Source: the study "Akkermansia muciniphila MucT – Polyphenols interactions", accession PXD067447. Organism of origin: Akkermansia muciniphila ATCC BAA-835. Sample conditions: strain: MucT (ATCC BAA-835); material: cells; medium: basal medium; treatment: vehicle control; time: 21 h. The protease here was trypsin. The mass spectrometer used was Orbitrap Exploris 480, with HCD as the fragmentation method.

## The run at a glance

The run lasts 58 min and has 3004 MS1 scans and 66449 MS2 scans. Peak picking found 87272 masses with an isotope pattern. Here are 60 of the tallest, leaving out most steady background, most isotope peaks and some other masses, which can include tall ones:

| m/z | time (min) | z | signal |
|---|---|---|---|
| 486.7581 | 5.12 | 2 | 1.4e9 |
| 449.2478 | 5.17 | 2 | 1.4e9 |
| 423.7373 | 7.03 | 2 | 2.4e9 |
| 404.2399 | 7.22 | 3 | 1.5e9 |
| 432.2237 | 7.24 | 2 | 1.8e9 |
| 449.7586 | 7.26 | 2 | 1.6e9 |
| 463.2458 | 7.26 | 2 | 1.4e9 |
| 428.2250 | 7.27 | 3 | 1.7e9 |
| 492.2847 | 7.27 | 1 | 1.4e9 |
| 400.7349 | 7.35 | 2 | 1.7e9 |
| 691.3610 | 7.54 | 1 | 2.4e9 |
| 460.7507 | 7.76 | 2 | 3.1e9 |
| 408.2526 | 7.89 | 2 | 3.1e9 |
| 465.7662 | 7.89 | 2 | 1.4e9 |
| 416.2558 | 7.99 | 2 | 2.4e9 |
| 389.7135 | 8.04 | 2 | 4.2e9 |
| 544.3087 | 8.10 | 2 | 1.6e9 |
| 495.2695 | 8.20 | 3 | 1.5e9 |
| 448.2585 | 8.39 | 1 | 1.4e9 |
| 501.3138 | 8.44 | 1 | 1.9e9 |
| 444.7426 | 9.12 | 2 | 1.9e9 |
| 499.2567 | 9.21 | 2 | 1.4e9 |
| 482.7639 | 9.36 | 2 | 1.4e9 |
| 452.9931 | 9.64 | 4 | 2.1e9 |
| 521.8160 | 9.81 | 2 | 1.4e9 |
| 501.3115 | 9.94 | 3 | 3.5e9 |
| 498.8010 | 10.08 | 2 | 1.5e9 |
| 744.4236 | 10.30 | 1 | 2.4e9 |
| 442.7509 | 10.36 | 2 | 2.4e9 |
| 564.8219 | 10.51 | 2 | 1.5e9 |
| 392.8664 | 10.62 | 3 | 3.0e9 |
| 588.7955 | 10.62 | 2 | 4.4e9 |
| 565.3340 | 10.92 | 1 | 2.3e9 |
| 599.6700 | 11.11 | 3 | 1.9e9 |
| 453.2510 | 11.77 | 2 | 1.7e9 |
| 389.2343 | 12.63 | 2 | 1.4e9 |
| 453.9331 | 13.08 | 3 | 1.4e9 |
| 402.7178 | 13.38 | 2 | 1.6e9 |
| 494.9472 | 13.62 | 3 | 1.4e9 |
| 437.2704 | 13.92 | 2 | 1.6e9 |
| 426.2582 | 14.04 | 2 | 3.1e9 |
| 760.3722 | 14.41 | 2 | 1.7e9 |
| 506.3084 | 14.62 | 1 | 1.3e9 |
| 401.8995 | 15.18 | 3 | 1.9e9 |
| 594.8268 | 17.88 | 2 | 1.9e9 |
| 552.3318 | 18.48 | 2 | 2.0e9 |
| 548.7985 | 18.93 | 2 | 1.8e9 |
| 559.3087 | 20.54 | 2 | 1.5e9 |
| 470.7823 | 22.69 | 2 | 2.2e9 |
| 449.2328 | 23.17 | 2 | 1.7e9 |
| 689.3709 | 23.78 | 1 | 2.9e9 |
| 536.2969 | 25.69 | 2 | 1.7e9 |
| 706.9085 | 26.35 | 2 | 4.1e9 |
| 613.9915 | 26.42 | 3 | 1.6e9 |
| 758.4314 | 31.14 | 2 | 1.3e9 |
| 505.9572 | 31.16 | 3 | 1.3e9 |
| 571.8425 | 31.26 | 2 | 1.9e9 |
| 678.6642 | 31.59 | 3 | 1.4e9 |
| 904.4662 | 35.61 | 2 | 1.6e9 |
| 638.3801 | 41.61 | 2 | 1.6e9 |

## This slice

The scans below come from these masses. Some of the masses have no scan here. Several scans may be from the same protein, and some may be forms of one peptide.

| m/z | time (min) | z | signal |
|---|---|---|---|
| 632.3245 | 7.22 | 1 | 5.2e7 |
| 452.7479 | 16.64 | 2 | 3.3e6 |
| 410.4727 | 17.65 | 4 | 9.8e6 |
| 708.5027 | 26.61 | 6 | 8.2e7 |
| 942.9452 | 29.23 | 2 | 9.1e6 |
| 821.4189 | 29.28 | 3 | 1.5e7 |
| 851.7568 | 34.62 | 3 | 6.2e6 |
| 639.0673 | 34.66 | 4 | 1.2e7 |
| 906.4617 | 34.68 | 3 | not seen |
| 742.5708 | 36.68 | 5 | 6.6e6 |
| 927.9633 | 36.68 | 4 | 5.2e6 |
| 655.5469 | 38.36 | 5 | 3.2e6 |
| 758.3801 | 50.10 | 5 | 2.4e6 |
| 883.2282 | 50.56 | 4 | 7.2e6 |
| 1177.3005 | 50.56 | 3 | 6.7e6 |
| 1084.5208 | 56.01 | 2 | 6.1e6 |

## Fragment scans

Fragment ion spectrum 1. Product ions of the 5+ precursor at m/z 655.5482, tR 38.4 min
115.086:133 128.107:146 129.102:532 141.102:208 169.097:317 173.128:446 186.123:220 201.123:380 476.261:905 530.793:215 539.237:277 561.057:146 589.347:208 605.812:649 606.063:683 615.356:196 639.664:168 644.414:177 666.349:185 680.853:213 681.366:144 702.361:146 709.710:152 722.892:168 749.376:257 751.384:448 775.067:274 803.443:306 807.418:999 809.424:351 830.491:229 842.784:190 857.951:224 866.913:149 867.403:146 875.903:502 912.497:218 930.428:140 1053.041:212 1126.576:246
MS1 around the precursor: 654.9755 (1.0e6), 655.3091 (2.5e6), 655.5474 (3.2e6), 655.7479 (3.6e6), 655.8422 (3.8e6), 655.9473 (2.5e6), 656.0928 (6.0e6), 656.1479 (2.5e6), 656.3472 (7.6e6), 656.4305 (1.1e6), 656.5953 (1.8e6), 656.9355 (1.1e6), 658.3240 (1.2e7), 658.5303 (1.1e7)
Ion assignments:
115.09,a2
539.24,b6
615.36,y10(2+)
644.41,y5
709.71,y18(3+)
749.38,b8
809.42,y14(2+)
830.49,y6
857.95,y15(2+)
912.50,y24(3+)
Shortlist: {"AAGCHVPLVADIHFKPDAAMEAAKWVEKIR": "90%"}
Protein: 4-hydroxy-3-methylbut-2-en-1-yl diphosphate synthase (flavodoxin) (ispG, B2UKT9)

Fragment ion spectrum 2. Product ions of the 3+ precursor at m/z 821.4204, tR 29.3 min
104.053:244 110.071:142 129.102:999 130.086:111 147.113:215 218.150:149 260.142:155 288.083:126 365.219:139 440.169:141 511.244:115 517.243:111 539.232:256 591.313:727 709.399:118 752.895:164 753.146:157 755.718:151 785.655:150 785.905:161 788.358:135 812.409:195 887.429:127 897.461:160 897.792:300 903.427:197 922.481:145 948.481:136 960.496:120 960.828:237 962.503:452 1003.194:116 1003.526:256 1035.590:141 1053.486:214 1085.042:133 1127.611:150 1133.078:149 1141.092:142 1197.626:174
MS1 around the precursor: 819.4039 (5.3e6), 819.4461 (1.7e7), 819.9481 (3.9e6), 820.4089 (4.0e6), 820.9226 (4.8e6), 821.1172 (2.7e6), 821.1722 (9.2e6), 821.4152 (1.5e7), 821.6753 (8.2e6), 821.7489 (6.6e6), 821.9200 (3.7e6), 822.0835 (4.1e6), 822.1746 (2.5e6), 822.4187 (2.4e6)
Ion assignments:
104.05,imm. M
110.07,imm. H
129.10,y1-H2O
130.09,y1-NH3
147.11,y1
218.15,y2
440.17,b5
511.24,a6
539.23,b6
788.36,y8-H2O
903.43,y9
948.48,b19-H2O(2+)
962.50,y18(2+)
1003.53,y19-NH3(2+)
Shortlist: {"AAGCHVPLVADIHFKPDAAMEAAK": "60%"}
Protein: 4-hydroxy-3-methylbut-2-en-1-yl diphosphate synthase (flavodoxin) (ispG, B2UKT9), if the peptide is right

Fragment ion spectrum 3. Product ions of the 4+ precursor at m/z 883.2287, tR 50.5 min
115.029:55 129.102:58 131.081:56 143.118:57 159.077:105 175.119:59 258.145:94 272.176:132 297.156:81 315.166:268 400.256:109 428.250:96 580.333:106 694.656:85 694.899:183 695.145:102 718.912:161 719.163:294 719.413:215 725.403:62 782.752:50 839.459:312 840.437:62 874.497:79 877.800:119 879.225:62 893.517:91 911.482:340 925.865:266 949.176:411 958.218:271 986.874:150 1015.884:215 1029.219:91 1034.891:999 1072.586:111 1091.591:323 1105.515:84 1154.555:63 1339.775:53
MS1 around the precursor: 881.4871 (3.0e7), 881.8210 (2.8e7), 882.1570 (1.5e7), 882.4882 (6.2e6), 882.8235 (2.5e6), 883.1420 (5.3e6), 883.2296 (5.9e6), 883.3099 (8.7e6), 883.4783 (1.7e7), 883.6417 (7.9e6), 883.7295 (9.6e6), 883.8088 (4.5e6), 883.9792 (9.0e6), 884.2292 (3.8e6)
Ion assignments:
131.08,a2
159.08,b2
175.12,y1
258.15,b3
297.16,b4-H2O
315.17,b4
400.26,a5
428.25,b5
580.33,y10(2+)
725.40,y19(3+)
782.75,y21(3+)
839.46,y23(3+)
877.80,y24(3+)
911.48,y25(3+)
949.18,y26(3+)
986.87,y27(3+)
1015.88,y28(3+)
1034.89,y29(3+)
1072.59,y30(3+)
1091.59,y31(3+)
Shortlist: {"SAVGIGSLLTDGIGDTLRVSLTEDAVREVPVAYR": "90%"}
Protein: 4-hydroxy-3-methylbut-2-en-1-yl diphosphate synthase (flavodoxin) (ispG, B2UKT9)

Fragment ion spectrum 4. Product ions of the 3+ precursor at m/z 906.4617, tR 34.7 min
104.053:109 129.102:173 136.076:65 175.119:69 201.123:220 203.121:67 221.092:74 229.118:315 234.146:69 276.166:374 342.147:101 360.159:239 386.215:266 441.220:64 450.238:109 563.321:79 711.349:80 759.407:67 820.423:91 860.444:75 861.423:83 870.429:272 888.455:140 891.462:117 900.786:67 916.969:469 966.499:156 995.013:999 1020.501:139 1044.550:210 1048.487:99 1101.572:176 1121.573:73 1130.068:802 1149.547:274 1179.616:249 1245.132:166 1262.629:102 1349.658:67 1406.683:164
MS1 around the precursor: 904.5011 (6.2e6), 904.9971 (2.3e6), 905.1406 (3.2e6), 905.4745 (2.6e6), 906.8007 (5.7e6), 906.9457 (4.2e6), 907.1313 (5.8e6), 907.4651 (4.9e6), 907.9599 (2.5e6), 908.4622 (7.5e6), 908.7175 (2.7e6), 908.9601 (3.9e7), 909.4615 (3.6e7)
Ion assignments:
104.05,imm. M
175.12,y1
201.12,a2
229.12,b2
276.17,y2
342.15,b3-H2O
360.16,b3
441.22,b4-H2O
711.35,b7-H2O
759.41,y13(2+)
888.46,y16(2+)
900.79,precursor-NH3(3+)
916.97,y17(2+)
966.50,y18(2+)
995.01,y19(2+)
1044.55,y20(2+)
1101.57,y21(2+)
1121.57,y22-NH3(2+)
1130.07,y22(2+)
1179.62,y23(2+)
1245.13,y24(2+)
Shortlist: {"EVMVGNVGVGGSNPIRIQSMLTSDTR": "90%"}
Protein: 4-hydroxy-3-methylbut-2-en-1-yl diphosphate synthase (flavodoxin) (ispG, B2UKT9)

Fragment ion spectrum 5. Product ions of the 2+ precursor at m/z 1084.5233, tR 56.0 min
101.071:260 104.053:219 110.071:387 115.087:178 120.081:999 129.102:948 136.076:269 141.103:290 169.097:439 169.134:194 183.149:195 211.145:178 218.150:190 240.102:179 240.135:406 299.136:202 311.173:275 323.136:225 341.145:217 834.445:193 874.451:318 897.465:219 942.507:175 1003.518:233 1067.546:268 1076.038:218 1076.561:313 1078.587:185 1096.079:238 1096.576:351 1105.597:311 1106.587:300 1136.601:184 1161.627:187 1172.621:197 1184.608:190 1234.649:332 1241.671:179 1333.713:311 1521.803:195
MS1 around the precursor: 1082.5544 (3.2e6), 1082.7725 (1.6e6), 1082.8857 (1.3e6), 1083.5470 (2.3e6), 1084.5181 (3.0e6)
Ion assignments:
101.07,imm. Q
104.05,imm. M
120.08,imm. F
834.45,y7
874.45,y16(2+)
1105.60,y10
1234.65,y11
1333.71,y12
1521.80,y14
Shortlist: {"FGDTPEGMVESAIEFAQIAR": "90%"}
Protein: 4-hydroxy-3-methylbut-2-en-1-yl diphosphate synthase (flavodoxin) (ispG, B2UKT9)

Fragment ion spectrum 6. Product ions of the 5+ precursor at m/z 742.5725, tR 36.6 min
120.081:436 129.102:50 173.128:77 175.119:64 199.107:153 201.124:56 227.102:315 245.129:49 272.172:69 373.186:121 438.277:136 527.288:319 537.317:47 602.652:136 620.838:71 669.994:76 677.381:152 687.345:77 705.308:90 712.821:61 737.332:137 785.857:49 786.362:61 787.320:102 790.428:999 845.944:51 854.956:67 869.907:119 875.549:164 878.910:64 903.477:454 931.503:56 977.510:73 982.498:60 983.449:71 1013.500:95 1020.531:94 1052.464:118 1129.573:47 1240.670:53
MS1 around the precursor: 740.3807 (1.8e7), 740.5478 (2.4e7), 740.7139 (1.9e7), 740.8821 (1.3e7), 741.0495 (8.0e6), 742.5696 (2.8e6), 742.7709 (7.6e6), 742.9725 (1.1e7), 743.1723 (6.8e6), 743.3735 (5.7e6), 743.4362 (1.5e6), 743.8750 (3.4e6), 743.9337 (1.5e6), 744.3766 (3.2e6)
Ion assignments:
120.08,imm. F
173.13,a2
175.12,y1
199.11,PE-CO internal
201.12,b2
227.10,PE internal
245.13,PF internal
373.19,PFQ internal
438.28,y7(2+)
527.29,y13(3+)
537.32,y4
602.65,y15(3+)
620.84,y10(2+)
677.38,y11(2+)
687.35,b6
705.31,PELSYD internal
737.33,b13(2+)
785.86,b14(2+)
786.36,b14(2+) M+1
790.43,y13(2+)
845.94,y14-H2O(2+)
854.96,y14(2+)
869.91,b16-H2O(2+)
875.55,y7
878.91,b16(2+)
903.48,y15(2+)
983.45,b9-NH3
1020.53,y17(2+)
1240.67,y10
Shortlist: {"LSNPFQPSERSDDPVSFPEPELSYDPLKFSKR": "90%"}
Protein: 4-hydroxy-3-methylbut-2-en-1-yl diphosphate synthase (flavodoxin) (ispG, B2UKT9)

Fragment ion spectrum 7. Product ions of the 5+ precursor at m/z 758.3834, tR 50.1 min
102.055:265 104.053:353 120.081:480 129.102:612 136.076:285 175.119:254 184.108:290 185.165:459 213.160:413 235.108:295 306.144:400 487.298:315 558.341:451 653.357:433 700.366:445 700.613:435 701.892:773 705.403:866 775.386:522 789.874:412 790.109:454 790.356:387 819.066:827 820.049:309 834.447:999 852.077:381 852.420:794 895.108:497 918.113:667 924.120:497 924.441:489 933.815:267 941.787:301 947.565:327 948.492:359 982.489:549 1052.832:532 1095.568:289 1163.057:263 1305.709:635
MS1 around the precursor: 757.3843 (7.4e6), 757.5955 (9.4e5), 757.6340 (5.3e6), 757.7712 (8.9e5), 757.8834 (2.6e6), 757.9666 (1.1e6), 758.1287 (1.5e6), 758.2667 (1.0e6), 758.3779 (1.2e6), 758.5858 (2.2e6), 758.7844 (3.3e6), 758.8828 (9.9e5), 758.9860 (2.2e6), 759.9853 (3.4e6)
Ion assignments:
102.06,imm. E
104.05,imm. M
120.08,imm. F
175.12,y1
487.30,y4
558.34,y5
705.40,y6
775.39,b22(3+)
819.07,b23(3+)
834.45,y7
852.08,b24(3+)
895.11,b25(3+)
924.12,b26(3+)
982.49,y18(2+)
Shortlist: {"IGSNHGSLSDRILNRFGDTPEGMVESAIEFAQIAR": "90%"}
Protein: 4-hydroxy-3-methylbut-2-en-1-yl diphosphate synthase (flavodoxin) (ispG, B2UKT9)

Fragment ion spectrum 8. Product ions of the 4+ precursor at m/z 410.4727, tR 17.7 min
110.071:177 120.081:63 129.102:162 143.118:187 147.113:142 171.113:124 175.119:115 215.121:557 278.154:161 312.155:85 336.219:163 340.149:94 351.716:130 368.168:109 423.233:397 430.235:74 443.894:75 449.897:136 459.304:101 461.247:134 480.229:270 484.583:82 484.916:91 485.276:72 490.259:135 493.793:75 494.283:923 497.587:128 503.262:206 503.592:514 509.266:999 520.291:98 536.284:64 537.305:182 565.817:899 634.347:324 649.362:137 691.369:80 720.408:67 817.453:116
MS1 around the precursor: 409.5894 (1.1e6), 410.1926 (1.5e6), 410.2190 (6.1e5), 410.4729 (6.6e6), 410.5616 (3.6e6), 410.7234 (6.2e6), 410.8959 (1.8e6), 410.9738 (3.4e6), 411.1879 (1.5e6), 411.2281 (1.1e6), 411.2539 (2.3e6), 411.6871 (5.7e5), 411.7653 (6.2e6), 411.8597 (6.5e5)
Ion assignments:
110.07,imm. H
143.12,a2
171.11,b2
175.12,y1
336.22,y5(2+)
423.23,y11(3+)
461.25,y12(3+)
485.28,y8-NH3(2+)
490.26,y13(3+)
493.79,y8(2+)
509.27,y14(3+)
537.31,y9(2+)
565.82,y10(2+)
634.35,y11(2+)
691.37,y12(2+)
Shortlist: {"IGSNHGSLSDRILNR": "99%"}
Protein: 4-hydroxy-3-methylbut-2-en-1-yl diphosphate synthase (flavodoxin) (ispG, B2UKT9)

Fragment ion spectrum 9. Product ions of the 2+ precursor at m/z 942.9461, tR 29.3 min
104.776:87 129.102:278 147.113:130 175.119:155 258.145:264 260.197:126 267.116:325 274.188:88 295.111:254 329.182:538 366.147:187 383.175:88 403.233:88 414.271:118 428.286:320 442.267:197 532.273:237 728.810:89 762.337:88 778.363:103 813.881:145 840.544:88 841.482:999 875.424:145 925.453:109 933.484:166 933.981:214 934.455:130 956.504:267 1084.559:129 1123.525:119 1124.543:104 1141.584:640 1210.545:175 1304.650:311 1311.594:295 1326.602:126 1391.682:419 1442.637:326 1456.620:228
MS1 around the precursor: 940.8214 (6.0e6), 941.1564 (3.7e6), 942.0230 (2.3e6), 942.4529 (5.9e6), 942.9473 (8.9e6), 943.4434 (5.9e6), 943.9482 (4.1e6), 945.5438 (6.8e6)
Ion assignments:
129.10,y1-H2O
147.11,y1
329.18,b3
778.36,y14(2+)
1123.53,y10
1210.55,y11
1311.59,y12
Shortlist: {"IQSMLTSDTRDTDACVK selected as M+1": "70%"}
Protein: 4-hydroxy-3-methylbut-2-en-1-yl diphosphate synthase (flavodoxin) (ispG, B2UKT9), if the peptide is right

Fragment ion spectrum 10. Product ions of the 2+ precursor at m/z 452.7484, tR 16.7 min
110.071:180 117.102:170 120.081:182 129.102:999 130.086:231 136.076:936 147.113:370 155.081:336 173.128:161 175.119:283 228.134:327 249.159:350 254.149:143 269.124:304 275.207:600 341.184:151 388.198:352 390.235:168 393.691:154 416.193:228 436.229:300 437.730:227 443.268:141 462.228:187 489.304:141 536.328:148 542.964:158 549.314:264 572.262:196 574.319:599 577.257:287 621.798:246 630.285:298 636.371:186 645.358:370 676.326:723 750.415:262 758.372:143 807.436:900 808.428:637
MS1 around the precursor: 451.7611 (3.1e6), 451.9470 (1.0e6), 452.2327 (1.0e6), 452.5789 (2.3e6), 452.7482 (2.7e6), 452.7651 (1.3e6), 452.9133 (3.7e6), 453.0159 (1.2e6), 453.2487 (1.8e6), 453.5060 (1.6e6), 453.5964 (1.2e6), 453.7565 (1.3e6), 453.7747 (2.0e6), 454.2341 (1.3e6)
Ion assignments:
120.08,imm. F
129.10,y1-H2O
130.09,y1-NH3
147.11,y1
155.08,b2
269.12,b3
275.21,y2
388.20,a4
390.24,y3
416.19,b4
489.30,y4
630.29,b6
636.37,y5
750.42,y6
807.44,y7
Shortlist: {"PGNFVDKK": "99%"}
Protein: 4-hydroxy-3-methylbut-2-en-1-yl diphosphate synthase (flavodoxin) (ispG, B2UKT9)

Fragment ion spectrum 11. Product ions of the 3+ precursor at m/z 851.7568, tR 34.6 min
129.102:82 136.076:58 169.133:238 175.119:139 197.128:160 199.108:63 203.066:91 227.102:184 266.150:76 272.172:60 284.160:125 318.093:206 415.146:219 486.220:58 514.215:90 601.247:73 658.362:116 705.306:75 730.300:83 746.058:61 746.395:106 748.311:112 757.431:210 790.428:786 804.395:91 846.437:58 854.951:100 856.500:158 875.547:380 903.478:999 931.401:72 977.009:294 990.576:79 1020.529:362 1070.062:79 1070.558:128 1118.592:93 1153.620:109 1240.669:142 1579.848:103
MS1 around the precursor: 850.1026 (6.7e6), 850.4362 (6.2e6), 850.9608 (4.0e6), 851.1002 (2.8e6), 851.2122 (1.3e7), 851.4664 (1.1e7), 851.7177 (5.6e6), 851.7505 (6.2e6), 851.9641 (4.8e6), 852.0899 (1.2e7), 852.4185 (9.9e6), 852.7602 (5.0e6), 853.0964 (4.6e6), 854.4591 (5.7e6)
Relative to scan 6, this peptide measures about 1155.58 Da lighter. Recurring here: scan 6's y1, y7, y10, y13(2+), y14(2+), y15(2+) and y17(2+).
Ion assignments:
136.08,imm. Y
169.13,PV-CO internal
175.12,y1
197.13,PV internal
199.11,PE-CO internal
203.07,b2
227.10,PE internal
266.15,PVS-H2O internal
284.16,PVS internal
318.09,b3
415.15,b4
486.22,a5
514.22,b5
601.25,b6
705.31,PELSYD internal
730.30,b7-H2O
746.06,y19(3+)
746.40,y19(3+) M+1
748.31,b7
790.43,y13(2+)
846.44,y14-NH3(2+)
854.95,y14(2+)
875.55,y7
903.48,y15(2+)
977.01,y16(2+)
990.58,y8
1020.53,y17(2+)
1070.06,y18(2+)
1070.56,y18(2+) M+1
1118.59,y19(2+)
1240.67,y10
1579.85,y13
Shortlist: {"SDDPVSFPEPELSYDPLKFSKR": "99%"}
Protein: 4-hydroxy-3-methylbut-2-en-1-yl diphosphate synthase (flavodoxin) (ispG, B2UKT9)
Probable co-eluting peptide: QLEVVKQAEQGKHDAIVAETEQLVVNNAALR (4+, m/z 850.96): y6 658.36, y7 757.43, y8 856.50, b10 1153.62

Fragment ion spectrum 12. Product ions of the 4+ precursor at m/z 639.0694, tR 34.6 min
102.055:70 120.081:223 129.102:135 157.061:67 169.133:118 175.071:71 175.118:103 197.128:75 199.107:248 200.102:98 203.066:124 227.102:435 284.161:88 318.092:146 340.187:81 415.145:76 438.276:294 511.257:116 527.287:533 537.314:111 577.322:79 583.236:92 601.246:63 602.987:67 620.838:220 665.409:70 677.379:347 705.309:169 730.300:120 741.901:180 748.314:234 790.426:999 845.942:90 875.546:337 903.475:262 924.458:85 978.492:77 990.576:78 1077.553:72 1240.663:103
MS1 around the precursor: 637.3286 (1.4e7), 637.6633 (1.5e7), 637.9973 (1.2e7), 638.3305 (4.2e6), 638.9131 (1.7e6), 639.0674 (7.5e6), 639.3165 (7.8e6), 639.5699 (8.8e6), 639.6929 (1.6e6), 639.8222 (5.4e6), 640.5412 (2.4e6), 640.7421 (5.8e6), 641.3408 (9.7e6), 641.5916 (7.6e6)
The same neutral mass as scan 11, at another charge and at about the same time. The peaks in common include scan 11's b6, b7, y1, y7, y8, y10, y13(2+) and y15(2+).
Ion assignments:
102.06,imm. E
120.08,imm. F
169.13,PV-CO internal
175.07,a2
175.12,y1
197.13,PV internal
199.11,PE-CO internal
203.07,b2
227.10,PE internal
284.16,PVS internal
318.09,b3
340.19,PEL internal
415.15,b4
438.28,y7(2+)
527.29,y13(3+)
537.31,y4
577.32,y9(2+)
583.24,b6-H2O
601.25,b6
620.84,y10(2+)
665.41,y5
677.38,y11(2+)
705.31,PELSYD internal
730.30,b7-H2O
741.90,y12(2+)
748.31,b7
790.43,y13(2+)
845.94,y14-H2O(2+)
875.55,y7
903.48,y15(2+)
990.58,y8
1240.66,y10
Shortlist: {"SDDPVSFPEPELSYDPLKFSKR": "99%"}
Protein: 4-hydroxy-3-methylbut-2-en-1-yl diphosphate synthase (flavodoxin) (ispG, B2UKT9)

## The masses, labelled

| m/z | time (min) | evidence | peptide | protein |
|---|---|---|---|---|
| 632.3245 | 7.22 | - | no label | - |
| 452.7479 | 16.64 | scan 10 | PGNFVDKK | ispG |
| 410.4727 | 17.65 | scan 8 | IGSNHGSLSDRILNR | ispG |
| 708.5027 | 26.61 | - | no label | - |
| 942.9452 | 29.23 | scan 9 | IQSMLTSDTRDTDACVK selected as M+1 (uncertain) | ispG, if the peptide is right |
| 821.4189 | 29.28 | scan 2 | AAGCHVPLVADIHFKPDAAMEAAK (uncertain) | ispG, if the peptide is right |
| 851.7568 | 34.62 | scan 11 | SDDPVSFPEPELSYDPLKFSKR | ispG |
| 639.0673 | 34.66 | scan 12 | SDDPVSFPEPELSYDPLKFSKR | ispG |
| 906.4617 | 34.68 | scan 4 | EVMVGNVGVGGSNPIRIQSMLTSDTR | ispG |
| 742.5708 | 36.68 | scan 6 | LSNPFQPSERSDDPVSFPEPELSYDPLKFSKR | ispG |
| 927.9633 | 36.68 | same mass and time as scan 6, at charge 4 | LSNPFQPSERSDDPVSFPEPELSYDPLKFSKR | ispG |
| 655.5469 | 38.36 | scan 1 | AAGCHVPLVADIHFKPDAAMEAAKWVEKIR | ispG |
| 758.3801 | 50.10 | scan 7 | IGSNHGSLSDRILNRFGDTPEGMVESAIEFAQIAR | ispG |
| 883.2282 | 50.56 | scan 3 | SAVGIGSLLTDGIGDTLRVSLTEDAVREVPVAYR | ispG |
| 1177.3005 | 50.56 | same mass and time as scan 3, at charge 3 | SAVGIGSLLTDGIGDTLRVSLTEDAVREVPVAYR | ispG |
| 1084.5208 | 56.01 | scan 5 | FGDTPEGMVESAIEFAQIAR | ispG |

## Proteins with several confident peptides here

- Scans 1, 3, 4, 5, 6, 7, 8, 10, 11 and 12: 9 peptides of 4-hydroxy-3-methylbut-2-en-1-yl diphosphate synthase (flavodoxin) (ispG, B2UKT9). These scans cover residues 19-44, 86-115, 118-125, 164-198 and 256-321 of its 585 residues. Scans 2 and 9 may belong here too.